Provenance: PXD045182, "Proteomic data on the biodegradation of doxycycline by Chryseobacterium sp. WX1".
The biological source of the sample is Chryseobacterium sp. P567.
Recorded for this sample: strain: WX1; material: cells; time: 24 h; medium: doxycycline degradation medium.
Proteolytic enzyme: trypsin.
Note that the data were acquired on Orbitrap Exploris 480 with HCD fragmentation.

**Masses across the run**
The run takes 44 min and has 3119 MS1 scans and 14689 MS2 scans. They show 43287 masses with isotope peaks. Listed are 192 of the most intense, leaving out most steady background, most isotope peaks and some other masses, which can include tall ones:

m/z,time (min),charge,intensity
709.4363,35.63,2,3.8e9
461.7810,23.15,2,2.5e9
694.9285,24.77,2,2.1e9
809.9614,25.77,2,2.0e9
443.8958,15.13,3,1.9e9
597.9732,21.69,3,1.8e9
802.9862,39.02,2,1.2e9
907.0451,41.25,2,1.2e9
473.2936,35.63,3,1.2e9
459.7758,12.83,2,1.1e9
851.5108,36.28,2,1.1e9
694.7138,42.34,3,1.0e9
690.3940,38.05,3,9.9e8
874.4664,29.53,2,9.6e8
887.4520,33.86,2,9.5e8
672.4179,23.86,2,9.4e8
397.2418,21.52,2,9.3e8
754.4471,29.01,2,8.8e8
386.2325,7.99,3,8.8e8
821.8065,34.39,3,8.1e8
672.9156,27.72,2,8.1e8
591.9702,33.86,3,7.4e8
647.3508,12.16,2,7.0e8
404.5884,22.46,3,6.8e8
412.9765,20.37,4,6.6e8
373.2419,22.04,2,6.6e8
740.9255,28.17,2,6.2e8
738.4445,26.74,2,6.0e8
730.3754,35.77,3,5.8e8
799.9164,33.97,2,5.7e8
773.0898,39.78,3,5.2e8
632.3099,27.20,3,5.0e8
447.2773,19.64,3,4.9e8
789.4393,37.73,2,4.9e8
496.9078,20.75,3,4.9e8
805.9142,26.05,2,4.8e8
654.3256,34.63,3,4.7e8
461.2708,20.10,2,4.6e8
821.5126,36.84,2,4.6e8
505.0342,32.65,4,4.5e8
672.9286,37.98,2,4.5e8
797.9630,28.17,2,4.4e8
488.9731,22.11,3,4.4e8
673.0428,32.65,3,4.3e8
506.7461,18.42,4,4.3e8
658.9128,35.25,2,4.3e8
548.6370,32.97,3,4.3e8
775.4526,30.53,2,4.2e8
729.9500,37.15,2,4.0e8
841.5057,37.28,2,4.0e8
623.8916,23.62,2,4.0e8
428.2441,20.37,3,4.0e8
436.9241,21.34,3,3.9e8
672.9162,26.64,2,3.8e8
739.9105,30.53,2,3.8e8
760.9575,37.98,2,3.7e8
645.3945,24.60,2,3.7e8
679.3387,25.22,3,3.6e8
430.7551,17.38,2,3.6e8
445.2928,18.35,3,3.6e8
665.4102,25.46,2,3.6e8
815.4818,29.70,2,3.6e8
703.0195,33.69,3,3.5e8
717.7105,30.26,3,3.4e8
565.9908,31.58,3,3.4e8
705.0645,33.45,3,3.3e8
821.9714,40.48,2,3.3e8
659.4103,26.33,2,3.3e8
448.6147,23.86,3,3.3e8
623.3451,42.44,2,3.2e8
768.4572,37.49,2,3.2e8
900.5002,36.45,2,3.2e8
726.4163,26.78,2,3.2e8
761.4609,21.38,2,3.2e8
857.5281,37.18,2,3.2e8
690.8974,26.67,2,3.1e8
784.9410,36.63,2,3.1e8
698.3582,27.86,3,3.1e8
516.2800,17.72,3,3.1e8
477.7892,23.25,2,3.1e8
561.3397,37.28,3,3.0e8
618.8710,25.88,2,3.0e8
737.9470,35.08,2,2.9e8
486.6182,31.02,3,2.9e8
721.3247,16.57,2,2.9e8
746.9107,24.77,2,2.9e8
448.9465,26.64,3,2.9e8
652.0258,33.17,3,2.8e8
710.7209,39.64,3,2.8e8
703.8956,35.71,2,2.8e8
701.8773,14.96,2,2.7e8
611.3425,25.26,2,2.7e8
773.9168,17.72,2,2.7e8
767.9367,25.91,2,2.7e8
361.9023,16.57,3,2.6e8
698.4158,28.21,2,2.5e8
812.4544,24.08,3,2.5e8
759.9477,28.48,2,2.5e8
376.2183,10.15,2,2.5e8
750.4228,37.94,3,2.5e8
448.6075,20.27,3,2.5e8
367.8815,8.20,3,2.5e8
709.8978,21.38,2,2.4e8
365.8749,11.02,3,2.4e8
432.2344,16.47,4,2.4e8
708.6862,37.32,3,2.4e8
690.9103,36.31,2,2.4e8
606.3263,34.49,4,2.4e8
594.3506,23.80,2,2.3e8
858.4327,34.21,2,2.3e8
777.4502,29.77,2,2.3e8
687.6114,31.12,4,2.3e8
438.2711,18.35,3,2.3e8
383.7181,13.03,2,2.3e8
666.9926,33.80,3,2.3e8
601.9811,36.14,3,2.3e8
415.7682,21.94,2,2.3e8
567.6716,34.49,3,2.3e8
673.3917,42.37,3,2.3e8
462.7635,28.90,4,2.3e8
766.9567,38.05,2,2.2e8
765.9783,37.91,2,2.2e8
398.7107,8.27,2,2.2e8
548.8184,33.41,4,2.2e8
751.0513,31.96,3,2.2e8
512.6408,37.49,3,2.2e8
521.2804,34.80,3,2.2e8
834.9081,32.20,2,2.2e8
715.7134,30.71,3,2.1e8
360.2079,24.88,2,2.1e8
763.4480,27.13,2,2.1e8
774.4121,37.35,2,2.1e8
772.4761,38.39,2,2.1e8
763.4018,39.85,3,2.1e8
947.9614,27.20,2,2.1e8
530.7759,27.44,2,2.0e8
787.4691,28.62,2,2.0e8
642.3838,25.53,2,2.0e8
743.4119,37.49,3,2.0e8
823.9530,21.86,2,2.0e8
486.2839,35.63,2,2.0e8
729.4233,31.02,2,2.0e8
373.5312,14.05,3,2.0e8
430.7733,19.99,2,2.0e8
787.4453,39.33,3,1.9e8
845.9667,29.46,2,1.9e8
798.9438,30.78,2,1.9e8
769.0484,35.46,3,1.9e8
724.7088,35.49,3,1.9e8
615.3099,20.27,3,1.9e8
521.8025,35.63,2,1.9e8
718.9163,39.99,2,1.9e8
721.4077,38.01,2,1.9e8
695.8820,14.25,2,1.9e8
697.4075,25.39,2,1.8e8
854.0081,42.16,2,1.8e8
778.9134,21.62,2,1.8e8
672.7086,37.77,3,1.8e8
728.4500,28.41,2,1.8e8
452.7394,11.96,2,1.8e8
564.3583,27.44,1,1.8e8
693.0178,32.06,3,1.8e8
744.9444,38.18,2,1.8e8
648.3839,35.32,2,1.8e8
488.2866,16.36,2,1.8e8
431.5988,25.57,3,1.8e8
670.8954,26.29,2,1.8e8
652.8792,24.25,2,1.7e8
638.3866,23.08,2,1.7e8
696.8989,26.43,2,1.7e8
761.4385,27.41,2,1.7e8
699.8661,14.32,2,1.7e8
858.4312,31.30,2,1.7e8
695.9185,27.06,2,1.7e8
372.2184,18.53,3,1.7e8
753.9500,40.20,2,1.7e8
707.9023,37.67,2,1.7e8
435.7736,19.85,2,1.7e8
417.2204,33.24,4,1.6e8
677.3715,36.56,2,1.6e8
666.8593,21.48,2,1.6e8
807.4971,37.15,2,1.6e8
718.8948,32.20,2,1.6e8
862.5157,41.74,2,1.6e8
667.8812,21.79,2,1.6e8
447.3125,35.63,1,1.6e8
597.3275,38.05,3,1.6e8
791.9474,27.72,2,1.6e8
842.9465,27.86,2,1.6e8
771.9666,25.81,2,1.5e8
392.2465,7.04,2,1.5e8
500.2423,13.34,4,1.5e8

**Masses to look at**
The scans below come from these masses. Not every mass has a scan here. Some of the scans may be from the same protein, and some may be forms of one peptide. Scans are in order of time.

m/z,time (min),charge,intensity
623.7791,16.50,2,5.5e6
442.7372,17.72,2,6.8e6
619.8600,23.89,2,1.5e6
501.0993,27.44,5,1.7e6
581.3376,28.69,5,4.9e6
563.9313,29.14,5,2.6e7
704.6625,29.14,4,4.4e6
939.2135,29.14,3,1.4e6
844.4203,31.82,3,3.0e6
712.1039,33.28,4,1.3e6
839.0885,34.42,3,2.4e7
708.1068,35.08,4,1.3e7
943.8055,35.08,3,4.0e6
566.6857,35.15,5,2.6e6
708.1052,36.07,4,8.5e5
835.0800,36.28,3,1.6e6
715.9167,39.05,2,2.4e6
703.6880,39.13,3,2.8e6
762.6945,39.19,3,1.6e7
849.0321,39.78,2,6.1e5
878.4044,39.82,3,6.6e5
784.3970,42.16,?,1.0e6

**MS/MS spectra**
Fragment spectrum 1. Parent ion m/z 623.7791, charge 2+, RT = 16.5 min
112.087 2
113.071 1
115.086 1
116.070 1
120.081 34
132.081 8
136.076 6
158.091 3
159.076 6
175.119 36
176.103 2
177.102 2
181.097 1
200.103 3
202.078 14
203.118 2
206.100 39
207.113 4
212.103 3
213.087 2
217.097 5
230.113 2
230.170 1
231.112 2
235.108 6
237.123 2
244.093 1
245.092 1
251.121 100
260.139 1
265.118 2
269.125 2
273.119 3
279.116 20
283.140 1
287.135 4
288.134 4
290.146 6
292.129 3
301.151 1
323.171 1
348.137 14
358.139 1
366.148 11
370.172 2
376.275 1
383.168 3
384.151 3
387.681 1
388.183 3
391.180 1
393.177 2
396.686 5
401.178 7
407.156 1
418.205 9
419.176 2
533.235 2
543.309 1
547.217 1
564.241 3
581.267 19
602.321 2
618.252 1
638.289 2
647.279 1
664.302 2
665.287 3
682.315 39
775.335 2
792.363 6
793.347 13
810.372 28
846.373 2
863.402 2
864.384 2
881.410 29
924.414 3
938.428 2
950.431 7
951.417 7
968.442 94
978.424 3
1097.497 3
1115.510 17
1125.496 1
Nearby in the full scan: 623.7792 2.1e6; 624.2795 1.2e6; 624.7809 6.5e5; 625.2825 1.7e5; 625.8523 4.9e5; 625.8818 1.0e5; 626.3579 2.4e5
Proposed sequence: MFSAQTYQDR (confidence 99%)
Fragment annotation: 175.119 [y1] | 290.146 [y2] | 418.205 [y3] | 581.267 [y4] | 682.315 [y5] | 810.372 [y6] | 881.410 [y7] | 968.442 [y8] | 1115.510 [y9] | 279.116 [b2] | 366.148 [b3] | 158.091 [y1-NH3] | 273.119 [y2-NH3] | 401.178 [y3-NH3] | 564.241 [y4-NH3] | 664.302 [y5-H2O] | 665.287 [y5-NH3] | 792.363 [y6-H2O] | 793.347 [y6-NH3] | 396.686 [y6-H2O^2] | 863.402 [y7-H2O] | 864.384 [y7-NH3] | 950.431 [y8-H2O] | 951.417 [y8-NH3] | 1097.497 [y9-H2O] | 348.137 [b3-H2O] | 419.176 [b4-H2O] | 251.121 [a2] | 159.076 [int(SA)] | 200.103 [int(AQ)] | 207.113 [int(FS-CO)] | 212.103 [int(QT-H2O)] | 217.097 [int(FS-H2O)] | 230.113 [int(QT)] | 235.108 [int(FS)] | 237.123 [int(TY-CO)] | 244.093 [int(QD)] | 265.118 [int(TY)] | 269.125 [int(SAQ-H2O)] | 283.140 [int(AQT-H2O)] | 287.135 [int(SAQ)] | 292.129 [int(YQ)] | 301.151 [int(AQT)] | 388.183 [int(SAQT)] | 393.177 [int(QTY)] | 407.156 [int(YQD)] | 112.087 [imm. R-NH3] | 120.081 [imm. F] | 136.076 [imm. Y]

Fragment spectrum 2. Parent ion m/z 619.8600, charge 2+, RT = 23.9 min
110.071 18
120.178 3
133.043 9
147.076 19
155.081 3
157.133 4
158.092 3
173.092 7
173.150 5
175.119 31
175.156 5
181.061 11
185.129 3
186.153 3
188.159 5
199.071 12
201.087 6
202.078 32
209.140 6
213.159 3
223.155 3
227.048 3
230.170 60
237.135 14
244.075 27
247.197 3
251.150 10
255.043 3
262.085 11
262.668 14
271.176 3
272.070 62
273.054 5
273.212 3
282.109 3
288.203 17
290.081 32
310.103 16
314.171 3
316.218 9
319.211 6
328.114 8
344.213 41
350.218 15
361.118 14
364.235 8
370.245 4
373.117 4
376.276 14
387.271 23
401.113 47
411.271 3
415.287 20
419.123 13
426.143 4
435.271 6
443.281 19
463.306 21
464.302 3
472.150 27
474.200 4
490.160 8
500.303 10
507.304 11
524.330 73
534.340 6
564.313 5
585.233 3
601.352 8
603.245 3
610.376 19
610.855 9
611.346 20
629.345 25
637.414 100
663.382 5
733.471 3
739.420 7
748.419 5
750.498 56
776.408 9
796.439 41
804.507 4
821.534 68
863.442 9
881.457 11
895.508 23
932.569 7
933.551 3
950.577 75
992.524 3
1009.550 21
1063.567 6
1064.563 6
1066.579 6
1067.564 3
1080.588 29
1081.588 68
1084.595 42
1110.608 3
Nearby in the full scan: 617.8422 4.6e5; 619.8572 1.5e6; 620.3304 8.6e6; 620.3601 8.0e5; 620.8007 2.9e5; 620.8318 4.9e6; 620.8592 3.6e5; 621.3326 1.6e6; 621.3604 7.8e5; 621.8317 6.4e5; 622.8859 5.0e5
Proposed sequence: [TMT6plex]-NVGEFSK[TMT6plex] (confidence 98%)
Fragment annotation: 376.276 [y1] | 463.306 [y2] | 610.376 [y3] | 739.420 [y4] | 796.439 [y5] | 895.508 [y6] | 344.213 [b1] | 443.281 [b2] | 500.303 [b3] | 629.345 [b4] | 776.408 [b5] | 863.442 [b6] | 316.218 [a1] | 415.287 [a2] | 601.352 [a4] | 748.419 [a5] | 610.855 [prec-H2O^2] | 611.346 [prec-NH3^2] | 230.170 [whole tag]

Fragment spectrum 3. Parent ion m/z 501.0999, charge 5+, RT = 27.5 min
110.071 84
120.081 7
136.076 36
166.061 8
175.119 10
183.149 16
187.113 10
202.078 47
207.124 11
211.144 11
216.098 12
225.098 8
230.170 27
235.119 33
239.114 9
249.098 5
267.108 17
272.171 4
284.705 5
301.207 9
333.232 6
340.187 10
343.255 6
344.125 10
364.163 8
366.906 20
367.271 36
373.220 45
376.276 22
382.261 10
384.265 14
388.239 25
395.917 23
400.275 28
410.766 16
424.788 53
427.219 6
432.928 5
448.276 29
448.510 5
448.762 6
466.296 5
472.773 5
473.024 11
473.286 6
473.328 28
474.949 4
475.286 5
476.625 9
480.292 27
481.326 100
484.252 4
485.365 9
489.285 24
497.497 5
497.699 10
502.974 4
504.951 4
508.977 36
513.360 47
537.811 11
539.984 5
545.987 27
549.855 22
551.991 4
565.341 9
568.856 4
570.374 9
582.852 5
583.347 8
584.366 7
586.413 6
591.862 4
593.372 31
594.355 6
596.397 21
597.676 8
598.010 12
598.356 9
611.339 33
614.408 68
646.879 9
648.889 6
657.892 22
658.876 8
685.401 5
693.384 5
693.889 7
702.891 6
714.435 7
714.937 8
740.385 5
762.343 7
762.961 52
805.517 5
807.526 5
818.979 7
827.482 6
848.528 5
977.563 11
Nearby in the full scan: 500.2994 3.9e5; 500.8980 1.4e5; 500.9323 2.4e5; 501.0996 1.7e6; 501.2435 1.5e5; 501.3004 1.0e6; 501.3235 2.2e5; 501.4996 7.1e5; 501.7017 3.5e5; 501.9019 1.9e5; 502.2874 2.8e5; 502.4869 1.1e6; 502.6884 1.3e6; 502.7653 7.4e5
Proposed sequence: [TMT6plex]-IGLTPHEPLESHIDK[TMT6plex]K[TMT6plex] (confidence 99%)
Fragment annotation: 376.276 [y1] | 367.271 [y2^2] | 424.788 [y3^2] | 481.326 [y4^2] | 549.855 [y5^2] | 366.906 [y5^3] | 593.372 [y6^2] | 395.917 [y6^3] | 657.892 [y7^2] | 714.435 [y8^2] | 476.625 [y8^3] | 762.961 [y9^2] | 508.977 [y9^3] | 827.482 [y10^2] | 551.991 [y10^3] | 597.676 [y11^3] | 343.255 [b1] | 400.275 [b2] | 513.360 [b3] | 614.408 [b4] | 977.563 [b7] | 489.285 [b7^2] | 537.811 [b8^2] | 594.355 [b9^2] | 658.876 [b10^2] | 584.366 [y6-H2O^2] | 648.889 [y7-H2O^2] | 382.261 [b2-H2O] | 596.397 [b4-H2O] | 693.384 [b11-H2O^2] | 485.365 [a3] | 586.413 [a4] | 497.497 [prec-H2O^5] | 497.699 [prec-NH3^5] | 183.149 [int(PL-CO)] | 207.124 [int(PH-CO)] | 211.144 [int(PL)] | 225.098 [int(SH)] | 235.119 [int(PH)] | 239.114 [int(HE-CO)] | 249.098 [int(HE-H2O)] | 267.108 [int(HE)] | 340.187 [int(EPL)] | 364.163 [int(PHE)] | 427.219 [int(PLES)] | 110.071 [imm. H] | 230.170 [whole tag] | 598.010 [y11^3 iso1] | 693.889 [b11-H2O^2 iso1] | 714.937 [y8^2 iso1]

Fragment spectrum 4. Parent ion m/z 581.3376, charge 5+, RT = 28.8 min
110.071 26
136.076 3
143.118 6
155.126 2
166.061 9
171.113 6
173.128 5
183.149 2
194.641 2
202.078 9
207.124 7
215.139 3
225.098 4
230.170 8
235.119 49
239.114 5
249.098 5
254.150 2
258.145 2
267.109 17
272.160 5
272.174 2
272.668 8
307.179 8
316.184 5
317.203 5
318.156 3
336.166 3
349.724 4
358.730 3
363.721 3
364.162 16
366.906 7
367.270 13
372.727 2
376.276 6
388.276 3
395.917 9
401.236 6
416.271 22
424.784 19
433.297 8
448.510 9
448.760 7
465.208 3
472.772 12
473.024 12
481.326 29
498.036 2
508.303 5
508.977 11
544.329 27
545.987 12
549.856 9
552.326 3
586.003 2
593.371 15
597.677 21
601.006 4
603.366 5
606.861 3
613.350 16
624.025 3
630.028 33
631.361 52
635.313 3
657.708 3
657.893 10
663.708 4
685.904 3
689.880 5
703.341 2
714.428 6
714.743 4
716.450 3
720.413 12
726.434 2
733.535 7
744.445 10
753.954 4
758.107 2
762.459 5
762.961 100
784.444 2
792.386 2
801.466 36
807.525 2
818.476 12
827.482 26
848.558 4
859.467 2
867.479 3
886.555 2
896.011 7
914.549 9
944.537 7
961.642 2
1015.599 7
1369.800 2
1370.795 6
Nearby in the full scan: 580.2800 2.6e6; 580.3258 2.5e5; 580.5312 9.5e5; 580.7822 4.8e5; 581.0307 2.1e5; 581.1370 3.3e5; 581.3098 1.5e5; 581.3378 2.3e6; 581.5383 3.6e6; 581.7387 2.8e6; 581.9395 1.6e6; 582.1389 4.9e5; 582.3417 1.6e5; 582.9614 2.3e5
Against scan 3, this peptide measures about 401.19 Da heavier. The peaks in common include that scan's y6^2, y6^3, y7^2, y8^2, y9^2, y9^3, y10^2 and y11^3. Moved by the same mass, divided by the ion's charge: that scan's b1 to 744.445 (b5 here), b2 to 801.466 (b6 here), b3 to 914.549 (b7 here), b4 to 1015.599 (b8 here), b7^2 to 689.880 (b11^2 here).
Proposed sequence: [TMT6plex]-SVQSIGLTPHEPLESHIDK[TMT6plex]K[TMT6plex] (confidence 99%)
Fragment annotation: 376.276 [y1] | 733.535 [y2] | 367.270 [y2^2] | 848.558 [y3] | 424.784 [y3^2] | 961.642 [y4] | 481.326 [y4^2] | 549.856 [y5^2] | 366.906 [y5^3] | 593.371 [y6^2] | 395.917 [y6^3] | 657.893 [y7^2] | 714.428 [y8^2] | 762.961 [y9^2] | 508.977 [y9^3] | 827.482 [y10^2] | 896.011 [y11^2] | 597.677 [y11^3] | 944.537 [y12^2] | 630.028 [y12^3] | 663.708 [y13^3] | 720.413 [y15^3] | 758.107 [y16^3] | 317.203 [b1] | 416.271 [b2] | 544.329 [b3] | 631.361 [b4] | 744.445 [b5] | 801.466 [b6] | 914.549 [b7] | 1015.599 [b8] | 689.880 [b11^2] | 859.467 [b14^2] | 753.954 [y9-H2O^2] | 818.476 [y10-H2O^2] | 613.350 [b4-H2O] | 726.434 [b5-H2O] | 784.444 [b6-NH3] | 388.276 [a2] | 603.366 [a4] | 716.450 [a5] | 886.555 [a7] | 143.118 [int(IG-CO)] | 171.113 [int(IG)] | 207.124 [int(PH-CO)] | 215.139 [int(LT)] | 225.098 [int(SH)] | 235.119 [int(PH)] | 239.114 [int(HE-CO)] | 249.098 [int(HE-H2O)] | 254.150 [int(GLT-H2O)] | 258.145 [int(SIG)] | 267.109 [int(HE)] | 272.160 [int(GLT)] | 318.156 [int(TPH-H2O)] | 336.166 [int(TPH)] | 364.162 [int(PHE)] | 465.208 [int(TPHE)] | 703.341 [int(PHEPLE)] | 110.071 [imm. H] | 230.170 [whole tag]

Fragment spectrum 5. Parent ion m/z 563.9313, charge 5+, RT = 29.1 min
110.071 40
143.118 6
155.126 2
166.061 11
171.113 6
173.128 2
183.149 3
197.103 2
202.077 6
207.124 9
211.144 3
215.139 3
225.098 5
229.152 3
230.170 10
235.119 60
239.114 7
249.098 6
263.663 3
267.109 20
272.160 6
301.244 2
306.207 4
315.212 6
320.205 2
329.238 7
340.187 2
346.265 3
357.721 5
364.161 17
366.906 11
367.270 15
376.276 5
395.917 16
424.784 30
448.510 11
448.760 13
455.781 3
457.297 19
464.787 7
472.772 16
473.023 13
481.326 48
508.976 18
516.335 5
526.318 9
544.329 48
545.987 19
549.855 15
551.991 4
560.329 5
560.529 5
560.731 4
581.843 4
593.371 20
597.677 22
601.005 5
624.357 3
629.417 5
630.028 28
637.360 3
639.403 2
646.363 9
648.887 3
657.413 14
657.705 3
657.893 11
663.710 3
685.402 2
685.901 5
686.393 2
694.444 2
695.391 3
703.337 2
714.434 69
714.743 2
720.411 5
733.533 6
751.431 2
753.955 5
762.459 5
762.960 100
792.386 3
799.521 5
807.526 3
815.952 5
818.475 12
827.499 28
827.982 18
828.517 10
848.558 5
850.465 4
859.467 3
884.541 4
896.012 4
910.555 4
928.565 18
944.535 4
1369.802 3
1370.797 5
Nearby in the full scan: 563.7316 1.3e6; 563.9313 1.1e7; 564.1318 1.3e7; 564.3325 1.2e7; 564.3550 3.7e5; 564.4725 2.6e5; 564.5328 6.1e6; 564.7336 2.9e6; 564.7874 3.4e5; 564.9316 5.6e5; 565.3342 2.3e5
Compared with scan 4, the neutral mass is about 87.03 Da lighter. Shared peaks include that scan's y9^2, y9^3, y11^2, y11^3, y12^2, y12^3, y13^3 and y15^3. Moved by the same mass: that scan's b2 to 329.238 (b1 here), b3 to 457.297 (b2 here), b4 to 544.329 (b3 here), b5 to 657.413 (b4 here), b6 to 714.434 (b5 here).
Proposed sequence: [TMT6plex]-VQSIGLTPHEPLESHIDK[TMT6plex]K[TMT6plex] (confidence 99%)
Fragment annotation: 376.276 [y1] | 733.533 [y2] | 367.270 [y2^2] | 848.558 [y3] | 424.784 [y3^2] | 481.326 [y4^2] | 549.855 [y5^2] | 366.906 [y5^3] | 593.371 [y6^2] | 395.917 [y6^3] | 657.893 [y7^2] | 762.960 [y9^2] | 508.976 [y9^3] | 551.991 [y10^3] | 896.012 [y11^2] | 597.677 [y11^3] | 944.535 [y12^2] | 630.028 [y12^3] | 663.710 [y13^3] | 720.411 [y15^3] | 329.238 [b1] | 457.297 [b2] | 544.329 [b3] | 657.413 [b4] | 714.434 [b5] | 928.565 [b7] | 581.843 [b9^2] | 646.363 [b10^2] | 751.431 [b12^2] | 815.952 [b13^2] | 859.467 [b14^2] | 648.887 [y7-H2O^2] | 753.955 [y9-H2O^2] | 818.475 [y10-H2O^2] | 526.318 [b3-H2O] | 639.403 [b4-H2O] | 910.555 [b7-H2O] | 637.360 [b10-H2O^2] | 850.465 [b14-H2O^2] | 301.244 [a1] | 516.335 [a3] | 629.417 [a4] | 560.329 [prec-H2O^5] | 560.529 [prec-NH3^5] | 143.118 [int(IG-CO)] | 171.113 [int(IG)] | 183.149 [int(PL-CO)] | 197.103 [int(SH-CO)] | 207.124 [int(PH-CO)] | 211.144 [int(PL)] | 215.139 [int(LT)] | 225.098 [int(SH)] | 235.119 [int(PH)] | 239.114 [int(HE-CO)] | 249.098 [int(HE-H2O)] | 267.109 [int(HE)] | 272.160 [int(GLT)] | 340.187 [int(EPL)] | 364.161 [int(PHE)] | 703.337 [int(PHEPLE)] | 110.071 [imm. H] | 230.170 [whole tag] | 560.731 [prec-NH3^5 iso1]

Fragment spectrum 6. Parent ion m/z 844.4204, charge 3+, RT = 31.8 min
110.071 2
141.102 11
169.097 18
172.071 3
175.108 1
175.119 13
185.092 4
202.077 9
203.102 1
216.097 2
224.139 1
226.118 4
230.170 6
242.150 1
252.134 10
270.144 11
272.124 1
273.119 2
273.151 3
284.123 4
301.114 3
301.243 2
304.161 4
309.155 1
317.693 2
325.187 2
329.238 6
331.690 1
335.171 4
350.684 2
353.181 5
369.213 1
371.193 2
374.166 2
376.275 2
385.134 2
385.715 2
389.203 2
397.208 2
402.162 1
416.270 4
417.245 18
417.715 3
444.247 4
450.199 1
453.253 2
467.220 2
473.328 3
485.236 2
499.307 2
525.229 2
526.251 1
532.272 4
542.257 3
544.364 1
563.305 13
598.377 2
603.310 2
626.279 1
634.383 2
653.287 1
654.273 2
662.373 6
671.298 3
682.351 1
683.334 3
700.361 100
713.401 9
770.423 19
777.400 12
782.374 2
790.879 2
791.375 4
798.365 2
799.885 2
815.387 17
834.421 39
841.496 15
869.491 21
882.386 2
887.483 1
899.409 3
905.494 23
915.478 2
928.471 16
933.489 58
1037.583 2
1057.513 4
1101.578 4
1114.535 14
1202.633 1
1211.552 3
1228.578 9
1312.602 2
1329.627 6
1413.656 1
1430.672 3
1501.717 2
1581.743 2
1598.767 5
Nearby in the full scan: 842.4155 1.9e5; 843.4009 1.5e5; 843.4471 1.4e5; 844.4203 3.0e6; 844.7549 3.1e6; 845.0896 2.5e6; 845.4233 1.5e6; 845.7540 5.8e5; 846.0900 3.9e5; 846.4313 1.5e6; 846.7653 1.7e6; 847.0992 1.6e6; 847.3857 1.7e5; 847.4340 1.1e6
Proposed sequence: [TMT6plex]-VSM[Oxidation]VDGVPATTNGEIDPADLER (confidence 99%)
Fragment annotation: 175.119 [y1] | 304.161 [y2] | 417.245 [y3] | 532.272 [y4] | 603.310 [y5] | 700.361 [y6] | 350.684 [y6^2] | 815.387 [y7] | 928.471 [y8] | 1057.513 [y9] | 1114.535 [y10] | 1228.578 [y11] | 1329.627 [y12] | 1430.672 [y13] | 1501.717 [y14] | 1598.767 [y15] | 799.885 [y15^2] | 329.238 [b1] | 416.270 [b2] | 563.305 [b3] | 662.373 [b4] | 777.400 [b5] | 834.421 [b6] | 933.489 [b7] | 1101.578 [b9] | 1202.633 [b10] | 682.351 [y6-H2O] | 683.334 [y6-NH3] | 798.365 [y7-NH3] | 1211.552 [y11-NH3] | 1312.602 [y12-NH3] | 1413.656 [y13-NH3] | 1581.743 [y15-NH3] | 790.879 [y15-H2O^2] | 791.375 [y15-NH3^2] | 499.307 [b3-CH4SO] | 598.377 [b4-CH4SO] | 713.401 [b5-CH4SO] | 770.423 [b6-CH4SO] | 869.491 [b7-CH4SO] | 915.478 [b7-H2O] | 1037.583 [b9-CH4SO] | 301.243 [a1] | 634.383 [a4] | 905.494 [a7] | 141.102 [int(PA-CO)] | 169.097 [int(PA)] | 172.071 [int(NG)] | 175.108 [int(TT-CO)] | 185.092 [int(TT-H2O)] | 203.102 [int(TT)] | 216.097 [int(TN)] | 252.134 [int(PAT-H2O)] | 270.144 [int(PAT)] | 272.124 [int(VDG)] | 273.119 [int(TNG)] | 284.123 [int(DPA)] | 301.114 [int(NGE)] | 325.187 [int(GVPA)] | 369.213 [int(VPAT)] | 371.193 [int(VDGV)] | 374.166 [int(TTNG)] | 397.208 [int(IDPA)] | 402.162 [int(TNGE)] | 485.236 [int(PATTN)] | 526.251 [int(PADLE)] | 542.257 [int(PATTNG)] | 230.170 [whole tag]

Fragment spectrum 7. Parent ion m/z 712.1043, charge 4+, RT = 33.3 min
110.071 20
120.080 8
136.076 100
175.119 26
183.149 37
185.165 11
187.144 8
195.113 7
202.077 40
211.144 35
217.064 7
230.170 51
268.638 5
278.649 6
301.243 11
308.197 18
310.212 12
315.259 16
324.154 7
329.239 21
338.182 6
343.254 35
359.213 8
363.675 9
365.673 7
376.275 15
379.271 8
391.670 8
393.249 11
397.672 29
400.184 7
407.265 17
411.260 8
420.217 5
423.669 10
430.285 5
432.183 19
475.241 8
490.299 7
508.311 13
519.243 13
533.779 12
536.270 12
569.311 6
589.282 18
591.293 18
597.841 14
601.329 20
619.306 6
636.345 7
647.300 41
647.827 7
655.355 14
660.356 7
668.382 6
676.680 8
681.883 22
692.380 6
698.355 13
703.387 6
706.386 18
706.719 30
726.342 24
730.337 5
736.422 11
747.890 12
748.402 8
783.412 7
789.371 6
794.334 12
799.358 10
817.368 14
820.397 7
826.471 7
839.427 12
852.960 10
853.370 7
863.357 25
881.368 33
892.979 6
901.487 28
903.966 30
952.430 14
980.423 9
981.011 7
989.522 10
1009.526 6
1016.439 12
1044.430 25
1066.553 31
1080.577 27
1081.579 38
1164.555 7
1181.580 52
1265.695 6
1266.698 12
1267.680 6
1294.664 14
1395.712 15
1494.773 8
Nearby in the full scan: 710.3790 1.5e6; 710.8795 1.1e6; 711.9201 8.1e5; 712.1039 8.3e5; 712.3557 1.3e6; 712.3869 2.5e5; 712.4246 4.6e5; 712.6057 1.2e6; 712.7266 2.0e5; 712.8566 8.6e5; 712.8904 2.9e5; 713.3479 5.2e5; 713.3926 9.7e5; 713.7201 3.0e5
Proposed sequence: [TMT6plex]-EC[Carbamidomethyl]QM[Oxidation]SYPPIVTIN[Deamidated]GGILHNHYR (confidence 99%)
Fragment annotation: 175.119 [y1] | 338.182 [y2] | 475.241 [y3] | 589.282 [y4] | 726.342 [y5] | 363.675 [y5^2] | 839.427 [y6] | 420.217 [y6^2] | 1009.526 [y8] | 1066.553 [y9] | 533.779 [y9^2] | 1181.580 [y10] | 591.293 [y10^2] | 1294.664 [y11] | 1395.712 [y12] | 698.355 [y12^2] | 1494.773 [y13] | 747.890 [y13^2] | 852.960 [y15^2] | 901.487 [y16^2] | 601.329 [y16^3] | 359.213 [b1] | 519.243 [b2] | 647.300 [b3] | 794.334 [b4] | 881.368 [b5] | 1044.430 [b6] | 1164.555 [y10-NH3] | 892.979 [y16-NH3^2] | 730.337 [b4-CH4SO] | 817.368 [b5-CH4SO] | 863.357 [b5-H2O] | 619.306 [a3] | 853.370 [a5] | 1016.439 [a6] | 183.149 [int(PI-CO)] | 195.113 [int(PP)] | 211.144 [int(PI)] | 308.197 [int(PPI)] | 310.212 [int(PIV)] | 407.265 [int(PPIV)] | 411.260 [int(PIVT)] | 508.311 [int(PPIVT)] | 110.071 [imm. H] | 136.076 [imm. Y] | 230.170 [whole tag]

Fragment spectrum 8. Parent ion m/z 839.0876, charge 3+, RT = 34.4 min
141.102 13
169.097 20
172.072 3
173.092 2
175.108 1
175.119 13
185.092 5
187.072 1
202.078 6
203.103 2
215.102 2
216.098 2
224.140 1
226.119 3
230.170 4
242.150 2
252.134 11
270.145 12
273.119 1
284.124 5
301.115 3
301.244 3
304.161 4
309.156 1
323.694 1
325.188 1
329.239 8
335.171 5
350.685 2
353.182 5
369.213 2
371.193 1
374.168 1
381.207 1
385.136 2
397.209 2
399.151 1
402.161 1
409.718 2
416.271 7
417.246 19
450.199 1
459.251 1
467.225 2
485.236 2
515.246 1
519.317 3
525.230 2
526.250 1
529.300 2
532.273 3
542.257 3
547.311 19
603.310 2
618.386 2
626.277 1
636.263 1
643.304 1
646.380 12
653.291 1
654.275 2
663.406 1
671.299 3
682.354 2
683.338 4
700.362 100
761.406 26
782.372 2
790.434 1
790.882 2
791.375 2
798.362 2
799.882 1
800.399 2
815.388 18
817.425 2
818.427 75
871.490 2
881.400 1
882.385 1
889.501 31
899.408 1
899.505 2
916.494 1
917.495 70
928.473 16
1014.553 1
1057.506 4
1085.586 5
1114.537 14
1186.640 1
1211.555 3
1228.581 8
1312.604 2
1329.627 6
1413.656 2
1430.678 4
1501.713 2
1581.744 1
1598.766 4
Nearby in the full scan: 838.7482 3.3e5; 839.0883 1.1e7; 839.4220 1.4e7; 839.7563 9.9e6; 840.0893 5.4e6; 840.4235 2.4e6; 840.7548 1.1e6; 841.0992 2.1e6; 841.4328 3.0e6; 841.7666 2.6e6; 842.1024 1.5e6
Compared with scan 6, this peptide measures about 16.00 Da lighter. The peaks in common include scan 6's y9, y10, y11, y12, y13, y14, y15 and y15^2. Moved by the same mass: that scan's b3 to 547.311, b4 to 646.380, b5 to 761.406, b6 to 818.427, b7 to 917.495.
Proposed sequence: [TMT6plex]-VSMVDGVPATTNGEIDPADLER (confidence 99%)
Fragment annotation: 175.119 [y1] | 304.161 [y2] | 417.246 [y3] | 532.273 [y4] | 603.310 [y5] | 700.362 [y6] | 350.685 [y6^2] | 815.388 [y7] | 928.473 [y8] | 1057.506 [y9] | 1114.537 [y10] | 1228.581 [y11] | 1329.627 [y12] | 1430.678 [y13] | 1501.713 [y14] | 1598.766 [y15] | 799.882 [y15^2] | 329.239 [b1] | 416.271 [b2] | 547.311 [b3] | 646.380 [b4] | 761.406 [b5] | 818.427 [b6] | 917.495 [b7] | 1014.553 [b8] | 1085.586 [b9] | 1186.640 [b10] | 515.246 [y4-NH3] | 682.354 [y6-H2O] | 683.338 [y6-NH3] | 798.362 [y7-NH3] | 1211.555 [y11-NH3] | 1312.604 [y12-NH3] | 1413.656 [y13-NH3] | 1581.744 [y15-NH3] | 790.882 [y15-H2O^2] | 791.375 [y15-NH3^2] | 529.300 [b3-H2O] | 301.244 [a1] | 519.317 [a3] | 618.386 [a4] | 790.434 [a6] | 889.501 [a7] | 141.102 [int(PA-CO)] | 169.097 [int(PA)] | 172.072 [int(NG)] | 173.092 [int(AT)] | 175.108 [int(TT-CO)] | 185.092 [int(TT-H2O)] | 187.072 [int(GE)] | 203.103 [int(TT)] | 215.102 [int(VD)] | 216.098 [int(TN)] | 252.134 [int(PAT-H2O)] | 270.145 [int(PAT)] | 273.119 [int(TNG)] | 284.124 [int(DPA)] | 301.115 [int(NGE)] | 325.188 [int(GVPA)] | 369.213 [int(VPAT)] | 371.193 [int(VDGV)] | 374.168 [int(TTNG)] | 397.209 [int(IDPA)] | 399.151 [int(DPAD)] | 402.161 [int(TNGE)] | 485.236 [int(PATTN)] | 526.250 [int(PADLE)] | 542.257 [int(PATTNG)] | 230.170 [whole tag]

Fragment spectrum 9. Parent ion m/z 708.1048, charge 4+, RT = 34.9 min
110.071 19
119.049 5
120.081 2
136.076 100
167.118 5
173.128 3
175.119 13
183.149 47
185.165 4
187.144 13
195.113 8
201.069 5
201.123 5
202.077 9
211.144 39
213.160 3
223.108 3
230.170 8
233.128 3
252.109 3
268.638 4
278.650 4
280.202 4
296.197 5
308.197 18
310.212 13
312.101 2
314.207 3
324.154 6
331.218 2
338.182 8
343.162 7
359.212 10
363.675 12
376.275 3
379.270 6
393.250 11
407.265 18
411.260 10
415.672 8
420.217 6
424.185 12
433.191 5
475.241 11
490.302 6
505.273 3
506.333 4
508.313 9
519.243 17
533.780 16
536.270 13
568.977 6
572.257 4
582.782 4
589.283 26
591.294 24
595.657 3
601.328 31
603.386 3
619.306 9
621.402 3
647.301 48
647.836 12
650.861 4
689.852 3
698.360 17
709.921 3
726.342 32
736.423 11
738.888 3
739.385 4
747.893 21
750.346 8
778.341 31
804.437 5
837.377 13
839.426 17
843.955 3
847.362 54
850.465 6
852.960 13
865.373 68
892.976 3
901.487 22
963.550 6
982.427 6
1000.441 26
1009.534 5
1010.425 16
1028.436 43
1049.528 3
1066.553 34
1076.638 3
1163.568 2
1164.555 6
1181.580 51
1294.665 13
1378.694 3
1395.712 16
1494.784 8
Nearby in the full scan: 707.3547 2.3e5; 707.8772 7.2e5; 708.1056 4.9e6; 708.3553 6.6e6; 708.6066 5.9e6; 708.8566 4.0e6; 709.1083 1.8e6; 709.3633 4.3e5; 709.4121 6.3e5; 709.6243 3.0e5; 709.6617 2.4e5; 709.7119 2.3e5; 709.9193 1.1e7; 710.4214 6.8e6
Relative to scan 7, the neutral mass is about 16.00 Da lighter. Shared peaks include that scan's y11, y12, y12^2, y13, y13^2, y15^2, y16^2 and y16^3. Shifted by that mass: scan 7's b4 to 778.341, b5 to 865.373, b6 to 1028.436.
Proposed sequence: [TMT6plex]-EC[Carbamidomethyl]QMSYPPIVTIN[Deamidated]GGILHNHYR (confidence 99%)
Fragment annotation: 175.119 [y1] | 338.182 [y2] | 475.241 [y3] | 589.283 [y4] | 726.342 [y5] | 363.675 [y5^2] | 839.426 [y6] | 420.217 [y6^2] | 1009.534 [y8] | 505.273 [y8^2] | 1066.553 [y9] | 533.780 [y9^2] | 1181.580 [y10] | 591.294 [y10^2] | 1294.665 [y11] | 647.836 [y11^2] | 1395.712 [y12] | 698.360 [y12^2] | 1494.784 [y13] | 747.893 [y13^2] | 804.437 [y14^2] | 852.960 [y15^2] | 568.977 [y15^3] | 901.487 [y16^2] | 601.328 [y16^3] | 359.212 [b1] | 519.243 [b2] | 647.301 [b3] | 778.341 [b4] | 865.373 [b5] | 1028.436 [b6] | 572.257 [y4-NH3] | 1049.528 [y9-NH3] | 1164.555 [y10-NH3] | 582.782 [y10-NH3^2] | 1378.694 [y12-NH3] | 689.852 [y12-NH3^2] | 738.888 [y13-H2O^2] | 739.385 [y13-NH3^2] | 843.955 [y15-H2O^2] | 892.976 [y16-NH3^2] | 847.362 [b5-H2O] | 1010.425 [b6-H2O] | 331.218 [a1] | 619.306 [a3] | 750.346 [a4] | 837.377 [a5] | 1000.441 [a6] | 167.118 [int(PP-CO)] | 173.128 [int(VT-CO)] | 183.149 [int(PI-CO)] | 185.165 [int(IV-CO)] | 195.113 [int(PP)] | 201.123 [int(VT)] | 211.144 [int(PI)] | 213.160 [int(IV)] | 252.109 [int(HN)] | 296.197 [int(IVT-H2O)] | 308.197 [int(PPI)] | 310.212 [int(PIV)] | 314.207 [int(IVT)] | 343.162 [int(IN[Deamidated]GG)] | 407.265 [int(PPIV)] | 411.260 [int(PIVT)] | 508.313 [int(PPIVT)] | 110.071 [imm. H] | 136.076 [imm. Y] | 230.170 [whole tag]

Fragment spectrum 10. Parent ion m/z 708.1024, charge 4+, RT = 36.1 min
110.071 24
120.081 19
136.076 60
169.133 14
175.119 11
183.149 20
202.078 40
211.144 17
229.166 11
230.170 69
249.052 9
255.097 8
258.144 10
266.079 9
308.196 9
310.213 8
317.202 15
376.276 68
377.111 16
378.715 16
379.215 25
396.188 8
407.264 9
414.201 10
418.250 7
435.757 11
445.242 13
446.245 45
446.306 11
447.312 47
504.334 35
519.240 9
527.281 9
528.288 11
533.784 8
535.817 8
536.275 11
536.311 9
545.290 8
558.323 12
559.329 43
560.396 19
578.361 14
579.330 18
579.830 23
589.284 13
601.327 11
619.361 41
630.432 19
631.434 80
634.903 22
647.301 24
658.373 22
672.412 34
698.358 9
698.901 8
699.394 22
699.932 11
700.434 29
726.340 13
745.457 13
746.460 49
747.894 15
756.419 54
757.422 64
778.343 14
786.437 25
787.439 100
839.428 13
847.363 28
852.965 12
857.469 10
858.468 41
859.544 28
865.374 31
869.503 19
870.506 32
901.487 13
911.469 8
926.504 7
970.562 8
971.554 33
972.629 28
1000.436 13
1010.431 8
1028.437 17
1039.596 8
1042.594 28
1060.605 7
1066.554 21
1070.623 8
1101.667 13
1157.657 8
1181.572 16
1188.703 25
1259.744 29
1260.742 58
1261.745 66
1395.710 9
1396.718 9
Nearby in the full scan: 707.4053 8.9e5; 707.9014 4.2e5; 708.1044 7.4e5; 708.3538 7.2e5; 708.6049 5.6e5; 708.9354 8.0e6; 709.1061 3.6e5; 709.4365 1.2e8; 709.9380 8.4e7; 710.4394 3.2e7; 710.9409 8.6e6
Same precursor as scan 9. The peaks in common include scan 9's y9^2, y10, y12, y12^2, y13^2, y15^2, y16^2 and y16^3.
Proposed sequence: [TMT6plex]-EC[Carbamidomethyl]QMSYPPIVTIN[Deamidated]GGILHNHYR (confidence 98%)
Fragment annotation: 175.119 [y1] | 589.284 [y4] | 726.340 [y5] | 839.428 [y6] | 1066.554 [y9] | 533.784 [y9^2] | 1181.572 [y10] | 1395.710 [y12] | 698.358 [y12^2] | 747.894 [y13^2] | 852.965 [y15^2] | 901.487 [y16^2] | 601.327 [y16^3] | 519.240 [b2] | 647.301 [b3] | 778.343 [b4] | 865.374 [b5] | 1028.437 [b6] | 847.363 [b5-H2O] | 1010.431 [b6-H2O] | 1000.436 [a6] | 110.071 [imm. H] | 136.076 [imm. Y] | 230.170 [whole tag] | 1396.718 [y12 iso1]

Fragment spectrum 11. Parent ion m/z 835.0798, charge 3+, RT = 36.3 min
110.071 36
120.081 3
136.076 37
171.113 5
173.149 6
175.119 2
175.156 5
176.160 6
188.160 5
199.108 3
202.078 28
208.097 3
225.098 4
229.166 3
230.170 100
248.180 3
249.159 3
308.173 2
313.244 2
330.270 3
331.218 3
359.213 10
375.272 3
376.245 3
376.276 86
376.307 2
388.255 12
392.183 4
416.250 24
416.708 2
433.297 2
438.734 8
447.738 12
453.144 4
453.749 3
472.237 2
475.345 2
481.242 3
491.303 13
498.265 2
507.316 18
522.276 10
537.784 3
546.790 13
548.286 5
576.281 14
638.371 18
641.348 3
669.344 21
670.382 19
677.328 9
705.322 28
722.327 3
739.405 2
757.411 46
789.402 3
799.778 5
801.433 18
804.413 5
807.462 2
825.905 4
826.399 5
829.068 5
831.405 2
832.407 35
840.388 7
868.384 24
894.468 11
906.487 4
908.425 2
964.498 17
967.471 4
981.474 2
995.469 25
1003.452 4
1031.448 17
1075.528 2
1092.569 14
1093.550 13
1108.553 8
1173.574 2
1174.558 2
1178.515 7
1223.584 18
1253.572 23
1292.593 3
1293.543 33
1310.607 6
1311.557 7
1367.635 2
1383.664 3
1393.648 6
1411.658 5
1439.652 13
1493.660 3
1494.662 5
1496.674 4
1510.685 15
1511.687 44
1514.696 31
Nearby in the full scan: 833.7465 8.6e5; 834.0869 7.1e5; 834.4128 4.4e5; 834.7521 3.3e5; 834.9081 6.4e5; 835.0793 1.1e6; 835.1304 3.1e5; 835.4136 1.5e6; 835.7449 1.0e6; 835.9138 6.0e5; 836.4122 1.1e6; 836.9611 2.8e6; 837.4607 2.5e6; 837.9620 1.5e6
Proposed sequence: [TMT6plex]-EYFYYLDSTPTHSYMK[TMT6plex] (confidence 99%)
Fragment annotation: 376.276 [y1] | 507.316 [y2] | 670.382 [y3] | 757.411 [y4] | 894.468 [y5] | 447.738 [y5^2] | 498.265 [y6^2] | 1092.569 [y7] | 546.790 [y7^2] | 359.213 [b1] | 522.276 [b2] | 669.344 [b3] | 832.407 [b4] | 995.469 [b5] | 1108.553 [b6] | 1223.584 [b7] | 1310.607 [b8] | 1411.658 [b9] | 739.405 [y4-H2O] | 438.734 [y5-H2O^2] | 537.784 [y7-H2O^2] | 1292.593 [b8-H2O] | 1393.648 [b9-H2O] | 908.425 [b13-H2O^2] | 331.218 [a1] | 641.348 [a3] | 804.413 [a4] | 967.471 [a5] | 1383.664 [a9] | 829.068 [prec-H2O^3] | 171.113 [int(TP-CO)] | 199.108 [int(TP)] | 225.098 [int(HS)] | 392.183 [int(YLD)] | 110.071 [imm. H] | 120.081 [imm. F] | 136.076 [imm. Y] | 230.170 [whole tag]

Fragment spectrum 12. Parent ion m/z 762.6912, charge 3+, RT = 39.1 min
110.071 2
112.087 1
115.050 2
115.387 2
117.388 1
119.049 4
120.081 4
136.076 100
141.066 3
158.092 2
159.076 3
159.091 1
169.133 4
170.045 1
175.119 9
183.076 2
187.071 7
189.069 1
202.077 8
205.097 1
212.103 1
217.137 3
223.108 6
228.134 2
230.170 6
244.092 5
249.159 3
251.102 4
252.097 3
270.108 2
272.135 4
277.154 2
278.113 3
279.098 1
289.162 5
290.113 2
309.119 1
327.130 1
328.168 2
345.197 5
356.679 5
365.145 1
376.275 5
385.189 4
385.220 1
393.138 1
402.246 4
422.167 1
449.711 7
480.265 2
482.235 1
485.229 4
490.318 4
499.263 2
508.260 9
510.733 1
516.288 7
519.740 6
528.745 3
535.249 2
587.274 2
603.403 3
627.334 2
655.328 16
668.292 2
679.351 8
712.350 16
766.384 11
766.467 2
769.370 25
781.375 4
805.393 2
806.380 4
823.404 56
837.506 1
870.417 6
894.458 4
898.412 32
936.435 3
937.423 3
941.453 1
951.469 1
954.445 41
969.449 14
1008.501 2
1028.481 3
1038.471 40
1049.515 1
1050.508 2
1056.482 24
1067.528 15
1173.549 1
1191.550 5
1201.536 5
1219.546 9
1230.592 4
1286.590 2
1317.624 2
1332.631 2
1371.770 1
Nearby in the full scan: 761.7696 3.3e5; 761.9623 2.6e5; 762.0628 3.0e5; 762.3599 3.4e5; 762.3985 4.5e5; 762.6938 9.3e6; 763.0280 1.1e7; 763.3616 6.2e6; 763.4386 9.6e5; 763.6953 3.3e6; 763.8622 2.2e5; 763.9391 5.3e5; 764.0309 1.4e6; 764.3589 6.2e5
Proposed sequence: [TMT6plex]-DYFGGEASYLMGSYNLNR (confidence 99%)
Fragment annotation: 175.119 [y1] | 289.162 [y2] | 402.246 [y3] | 516.288 [y4] | 679.351 [y5] | 766.384 [y6] | 823.404 [y7] | 954.445 [y8] | 1067.528 [y9] | 1230.592 [y10] | 1317.624 [y11] | 345.197 [b1] | 508.260 [b2] | 655.328 [b3] | 712.350 [b4] | 769.370 [b5] | 898.412 [b6] | 969.449 [b7] | 1056.482 [b8] | 1219.546 [b9] | 1332.631 [b10] | 158.092 [y1-NH3] | 272.135 [y2-NH3] | 385.220 [y3-NH3] | 499.263 [y4-NH3] | 805.393 [y7-H2O] | 806.380 [y7-NH3] | 936.435 [y8-H2O] | 937.423 [y8-NH3] | 1049.515 [y9-H2O] | 1050.508 [y9-NH3] | 1038.471 [b8-H2O] | 1201.536 [b9-H2O] | 480.265 [a2] | 627.334 [a3] | 870.417 [a6] | 941.453 [a7] | 1028.481 [a8] | 1191.550 [a9] | 115.050 [int(GG)] | 141.066 [int(AS-H2O)] | 159.076 [int(AS)] | 187.071 [int(GE)] | 189.069 [int(MG)] | 205.097 [int(FG)] | 223.108 [int(SY-CO)] | 228.134 [int(NL)] | 244.092 [int(GGE)] | 249.159 [int(YL-CO)] | 251.102 [int(SY)] | 277.154 [int(YL)] | 278.113 [int(YN)] | 365.145 [int(SYN)] | 422.167 [int(GSYN)] | 112.087 [imm. R-NH3] | 120.081 [imm. F] | 136.076 [imm. Y] | 230.170 [whole tag]

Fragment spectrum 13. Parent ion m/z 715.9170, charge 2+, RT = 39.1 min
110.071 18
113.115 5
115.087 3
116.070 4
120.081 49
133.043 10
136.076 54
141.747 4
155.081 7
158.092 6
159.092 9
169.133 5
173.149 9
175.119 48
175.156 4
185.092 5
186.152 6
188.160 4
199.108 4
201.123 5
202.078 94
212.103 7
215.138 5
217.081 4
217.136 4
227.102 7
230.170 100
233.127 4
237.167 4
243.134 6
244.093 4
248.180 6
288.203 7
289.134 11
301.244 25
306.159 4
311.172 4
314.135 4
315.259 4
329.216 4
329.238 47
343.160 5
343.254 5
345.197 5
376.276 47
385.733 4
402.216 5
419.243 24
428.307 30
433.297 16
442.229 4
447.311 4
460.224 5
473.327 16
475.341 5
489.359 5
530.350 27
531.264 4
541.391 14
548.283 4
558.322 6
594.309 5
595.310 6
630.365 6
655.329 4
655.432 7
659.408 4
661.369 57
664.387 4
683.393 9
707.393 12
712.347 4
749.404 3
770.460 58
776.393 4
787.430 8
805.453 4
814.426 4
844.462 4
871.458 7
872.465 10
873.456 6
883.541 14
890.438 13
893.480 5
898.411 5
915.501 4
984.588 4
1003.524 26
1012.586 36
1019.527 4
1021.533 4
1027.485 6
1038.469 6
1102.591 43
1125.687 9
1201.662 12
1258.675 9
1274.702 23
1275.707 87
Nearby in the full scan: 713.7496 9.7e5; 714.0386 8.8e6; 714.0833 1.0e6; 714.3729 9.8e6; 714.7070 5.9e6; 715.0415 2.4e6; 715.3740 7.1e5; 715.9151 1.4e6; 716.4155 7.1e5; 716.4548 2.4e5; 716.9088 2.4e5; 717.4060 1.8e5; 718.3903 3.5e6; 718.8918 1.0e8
Proposed sequence: [TMT6plex]-VVLNDIELMR (confidence 99%)
Fragment annotation: 175.119 [y1] | 306.159 [y2] | 419.243 [y3] | 548.283 [y4] | 661.369 [y5] | 776.393 [y6] | 890.438 [y7] | 1003.524 [y8] | 1102.591 [y9] | 329.238 [b1] | 428.307 [b2] | 541.391 [b3] | 655.432 [b4] | 770.460 [b5] | 883.541 [b6] | 1012.586 [b7] | 158.092 [y1-NH3] | 289.134 [y2-NH3] | 402.216 [y3-NH3] | 531.264 [y4-NH3] | 301.244 [a1] | 984.588 [a7] | 343.160 [int(LND)] | 442.229 [int(VLND)] | 230.170 [whole tag]

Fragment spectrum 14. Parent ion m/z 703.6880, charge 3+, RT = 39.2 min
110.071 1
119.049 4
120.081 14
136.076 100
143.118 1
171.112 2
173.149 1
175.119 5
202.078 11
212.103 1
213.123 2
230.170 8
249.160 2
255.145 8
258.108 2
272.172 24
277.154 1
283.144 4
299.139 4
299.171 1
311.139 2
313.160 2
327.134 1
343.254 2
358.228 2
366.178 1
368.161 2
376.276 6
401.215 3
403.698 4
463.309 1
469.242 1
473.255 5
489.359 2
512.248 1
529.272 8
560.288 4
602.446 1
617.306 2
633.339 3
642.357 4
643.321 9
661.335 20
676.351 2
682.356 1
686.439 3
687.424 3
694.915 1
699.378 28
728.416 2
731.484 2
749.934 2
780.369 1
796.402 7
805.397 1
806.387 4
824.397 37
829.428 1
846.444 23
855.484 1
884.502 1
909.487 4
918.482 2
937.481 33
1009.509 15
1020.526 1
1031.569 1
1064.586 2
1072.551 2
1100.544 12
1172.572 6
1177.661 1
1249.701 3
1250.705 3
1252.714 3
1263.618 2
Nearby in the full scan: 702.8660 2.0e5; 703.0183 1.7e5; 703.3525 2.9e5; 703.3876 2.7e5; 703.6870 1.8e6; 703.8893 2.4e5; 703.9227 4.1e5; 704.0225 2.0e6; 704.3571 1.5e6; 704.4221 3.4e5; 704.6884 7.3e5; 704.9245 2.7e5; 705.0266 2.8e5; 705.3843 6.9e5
Proposed sequence: [TMT6plex]-QDSTYLYYFGIQEPR (confidence 99%)
Fragment annotation: 175.119 [y1] | 272.172 [y2] | 401.215 [y3] | 529.272 [y4] | 642.357 [y5] | 699.378 [y6] | 846.444 [y7] | 1009.509 [y8] | 1172.572 [y9] | 358.228 [b1] | 473.255 [b2] | 560.288 [b3] | 661.335 [b4] | 824.397 [b5] | 937.481 [b6] | 1100.544 [b7] | 1263.618 [b8] | 255.145 [y2-NH3] | 512.248 [y4-NH3] | 682.356 [y6-NH3] | 806.387 [b5-H2O] | 633.339 [a4] | 796.402 [a5] | 909.487 [a6] | 1072.551 [a7] | 143.118 [int(GI-CO)] | 171.112 [int(GI)] | 249.160 [int(YL-CO)] | 258.108 [int(QE)] | 277.154 [int(YL)] | 283.144 [int(YF-CO)] | 299.139 [int(YY-CO)] | 299.171 [int(GIQ)] | 311.139 [int(YF)] | 327.134 [int(YY)] | 368.161 [int(YFG)] | 120.081 [imm. F] | 136.076 [imm. Y] | 230.170 [whole tag]

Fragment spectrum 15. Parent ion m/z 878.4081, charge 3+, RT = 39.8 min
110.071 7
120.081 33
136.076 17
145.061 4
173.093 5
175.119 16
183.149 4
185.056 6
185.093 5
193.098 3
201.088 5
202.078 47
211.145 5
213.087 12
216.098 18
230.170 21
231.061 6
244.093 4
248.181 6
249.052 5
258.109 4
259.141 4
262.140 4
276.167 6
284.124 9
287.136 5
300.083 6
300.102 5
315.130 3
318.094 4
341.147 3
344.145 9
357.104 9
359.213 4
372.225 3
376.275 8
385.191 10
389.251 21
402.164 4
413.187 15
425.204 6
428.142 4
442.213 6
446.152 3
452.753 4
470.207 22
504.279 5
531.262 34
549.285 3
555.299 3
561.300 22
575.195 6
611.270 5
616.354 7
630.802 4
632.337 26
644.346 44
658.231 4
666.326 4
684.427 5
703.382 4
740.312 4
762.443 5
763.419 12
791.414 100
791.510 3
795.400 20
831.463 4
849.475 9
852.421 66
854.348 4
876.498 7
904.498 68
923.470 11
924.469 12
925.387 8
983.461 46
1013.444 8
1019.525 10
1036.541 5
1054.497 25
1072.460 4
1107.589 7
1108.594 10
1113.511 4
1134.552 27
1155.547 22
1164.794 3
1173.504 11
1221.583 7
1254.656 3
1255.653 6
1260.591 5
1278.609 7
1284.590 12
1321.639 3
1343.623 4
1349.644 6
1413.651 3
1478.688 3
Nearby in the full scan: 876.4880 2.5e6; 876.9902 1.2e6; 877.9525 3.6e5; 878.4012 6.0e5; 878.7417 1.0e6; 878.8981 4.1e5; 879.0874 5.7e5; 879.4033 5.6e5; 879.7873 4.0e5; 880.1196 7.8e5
Proposed sequence: [TMT6plex]-EGDLFLN[Deamidated]DSGAETAMGYAGDLTR (confidence 99%)
Fragment annotation: 175.119 [y1] | 276.167 [y2] | 389.251 [y3] | 504.279 [y4] | 561.300 [y5] | 632.337 [y6] | 795.400 [y7] | 852.421 [y8] | 983.461 [y9] | 1054.497 [y10] | 1155.547 [y11] | 1284.590 [y12] | 359.213 [b1] | 531.262 [b3] | 644.346 [b4] | 791.414 [b5] | 904.498 [b6] | 1019.525 [b7] | 1134.552 [b8] | 1221.583 [b9] | 1278.609 [b10] | 1349.644 [b11] | 1478.688 [b12] | 259.141 [y2-NH3] | 372.225 [y3-NH3] | 1260.591 [b10-H2O] | 616.354 [a4] | 763.419 [a5] | 876.498 [a6] | 145.061 [int(SG)] | 173.093 [int(TA)] | 201.088 [int(AE)] | 216.098 [int(SGA)] | 231.061 [int(N[Deamidated]D)] | 244.093 [int(AGD)] | 258.109 [int(GAE)] | 300.083 [int(N[Deamidated]DS-H2O)] | 318.094 [int(N[Deamidated]DS)] | 344.145 [int(LN[Deamidated]D)] | 120.081 [imm. F] | 136.076 [imm. Y] | 230.170 [whole tag]

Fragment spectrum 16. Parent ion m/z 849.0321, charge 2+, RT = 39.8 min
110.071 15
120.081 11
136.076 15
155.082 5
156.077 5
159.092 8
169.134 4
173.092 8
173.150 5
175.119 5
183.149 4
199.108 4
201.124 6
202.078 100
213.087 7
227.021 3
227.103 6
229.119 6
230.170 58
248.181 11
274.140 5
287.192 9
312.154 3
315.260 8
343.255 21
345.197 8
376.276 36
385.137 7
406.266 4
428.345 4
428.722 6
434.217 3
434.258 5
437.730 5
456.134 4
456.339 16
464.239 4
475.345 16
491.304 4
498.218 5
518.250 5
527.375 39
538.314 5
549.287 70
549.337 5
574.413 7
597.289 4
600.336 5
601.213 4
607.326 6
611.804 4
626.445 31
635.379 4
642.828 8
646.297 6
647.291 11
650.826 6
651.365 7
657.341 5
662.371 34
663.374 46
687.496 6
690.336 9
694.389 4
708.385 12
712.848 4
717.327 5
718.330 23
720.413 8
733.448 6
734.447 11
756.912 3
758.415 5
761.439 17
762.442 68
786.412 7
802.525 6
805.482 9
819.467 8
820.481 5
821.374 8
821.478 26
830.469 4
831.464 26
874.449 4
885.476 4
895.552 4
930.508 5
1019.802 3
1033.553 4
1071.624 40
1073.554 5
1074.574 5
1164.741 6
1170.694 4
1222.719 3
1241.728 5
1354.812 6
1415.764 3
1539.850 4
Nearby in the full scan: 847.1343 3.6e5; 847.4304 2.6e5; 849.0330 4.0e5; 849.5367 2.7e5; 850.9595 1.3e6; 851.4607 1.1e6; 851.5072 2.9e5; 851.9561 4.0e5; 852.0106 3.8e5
Proposed sequence: [TMT6plex]-ILAVPGDDIVVK[TMT6plex] (confidence 99%)
Fragment annotation: 376.276 [y1] | 475.345 [y2] | 574.413 [y3] | 687.496 [y4] | 802.525 [y5] | 1071.624 [y8] | 1170.694 [y9] | 1241.728 [y10] | 1354.812 [y11] | 343.255 [b1] | 456.339 [b2] | 527.375 [b3] | 626.445 [b4] | 895.552 [b7] | 1222.719 [b10] | 315.260 [a1] | 428.345 [a2] | 385.137 [int(PGDD)] | 498.218 [int(PGDDI)] | 597.289 [int(PGDDIV)] | 230.170 [whole tag]

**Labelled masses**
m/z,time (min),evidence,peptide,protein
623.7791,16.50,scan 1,MFSAQTYQDR,Xaa-Pro aminopeptidase (A0AAD0YQE6)
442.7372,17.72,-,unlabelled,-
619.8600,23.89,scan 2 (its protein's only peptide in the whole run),[TMT6plex]-NVGEFSK[TMT6plex],Putative auto-transporter adhesin head GIN domain-containing protein (A0A0N0IUG5) (rests on one peptide)
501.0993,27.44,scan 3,[TMT6plex]-IGLTPHEPLESHIDK[TMT6plex]K[TMT6plex],Ribosome-associated translation inhibitor RaiA (A0A411DI38)
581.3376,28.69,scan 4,[TMT6plex]-SVQSIGLTPHEPLESHIDK[TMT6plex]K[TMT6plex],Ribosome-associated translation inhibitor RaiA (A0A411DI38)
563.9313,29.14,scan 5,[TMT6plex]-VQSIGLTPHEPLESHIDK[TMT6plex]K[TMT6plex],Ribosome-associated translation inhibitor RaiA (A0A411DI38)
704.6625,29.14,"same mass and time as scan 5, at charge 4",[TMT6plex]-VQSIGLTPHEPLESHIDK[TMT6plex]K[TMT6plex],Ribosome-associated translation inhibitor RaiA (A0A411DI38)
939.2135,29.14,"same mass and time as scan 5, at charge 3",[TMT6plex]-VQSIGLTPHEPLESHIDK[TMT6plex]K[TMT6plex],Ribosome-associated translation inhibitor RaiA (A0A411DI38)
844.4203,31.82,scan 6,[TMT6plex]-VSM[Oxidation]VDGVPATTNGEIDPADLER,TonB-dependent siderophore receptor (A0A411DMP3)
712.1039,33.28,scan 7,[TMT6plex]-EC[Carbamidomethyl]QM[Oxidation]SYPPIVTIN[Deamidated]GGILHNHYR,Xaa-Pro aminopeptidase (A0AAD0YQE6)
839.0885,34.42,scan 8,[TMT6plex]-VSMVDGVPATTNGEIDPADLER,TonB-dependent siderophore receptor (A0A411DMP3)
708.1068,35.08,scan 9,[TMT6plex]-EC[Carbamidomethyl]QMSYPPIVTIN[Deamidated]GGILHNHYR,Xaa-Pro aminopeptidase (A0AAD0YQE6)
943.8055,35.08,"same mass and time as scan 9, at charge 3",[TMT6plex]-EC[Carbamidomethyl]QMSYPPIVTIN[Deamidated]GGILHNHYR,Xaa-Pro aminopeptidase (A0AAD0YQE6)
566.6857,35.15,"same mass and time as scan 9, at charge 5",[TMT6plex]-EC[Carbamidomethyl]QMSYPPIVTIN[Deamidated]GGILHNHYR,Xaa-Pro aminopeptidase (A0AAD0YQE6)
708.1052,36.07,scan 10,[TMT6plex]-EC[Carbamidomethyl]QMSYPPIVTIN[Deamidated]GGILHNHYR,Xaa-Pro aminopeptidase (A0AAD0YQE6)
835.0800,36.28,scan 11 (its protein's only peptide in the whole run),[TMT6plex]-EYFYYLDSTPTHSYMK[TMT6plex],Glucosidase (A0A411DPU0) (rests on one peptide)
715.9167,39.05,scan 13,[TMT6plex]-VVLNDIELMR,TonB-dependent siderophore receptor (A0A411DMP3)
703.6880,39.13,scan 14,[TMT6plex]-QDSTYLYYFGIQEPR,a variant or close relative of Xaa-Pro aminopeptidase (A0AAD0YQE6)
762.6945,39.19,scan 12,[TMT6plex]-DYFGGEASYLMGSYNLNR,TonB-dependent siderophore receptor (A0A411DMP3)
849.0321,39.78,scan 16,[TMT6plex]-ILAVPGDDIVVK[TMT6plex],Ribosome-associated translation inhibitor RaiA (A0A411DI38)
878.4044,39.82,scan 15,[TMT6plex]-EGDLFLN[Deamidated]DSGAETAMGYAGDLTR,Xaa-Pro aminopeptidase (A0AAD0YQE6)
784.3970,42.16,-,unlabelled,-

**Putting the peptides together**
- Scans 1, 7, 9, 10, 14 and 15: 4 peptides of Xaa-Pro aminopeptidase (EG352_03690, A0AAD0YQE6, Chryseobacterium indologenes) or of its close relatives.
- Scans 3, 4, 5 and 16: 4 peptides of Ribosome-associated translation inhibitor RaiA (EU348_02205, A0A411DI38, Chryseobacterium indologenes). These scans cover residues 4-23 and 57-68 of its 96 residues.
- Scans 6, 8, 12 and 13: 3 peptides of TonB-dependent siderophore receptor (EU348_10515, A0A411DMP3, Chryseobacterium indologenes). These scans cover residues 76-85, 197-218 and 250-267 of its 822 residues.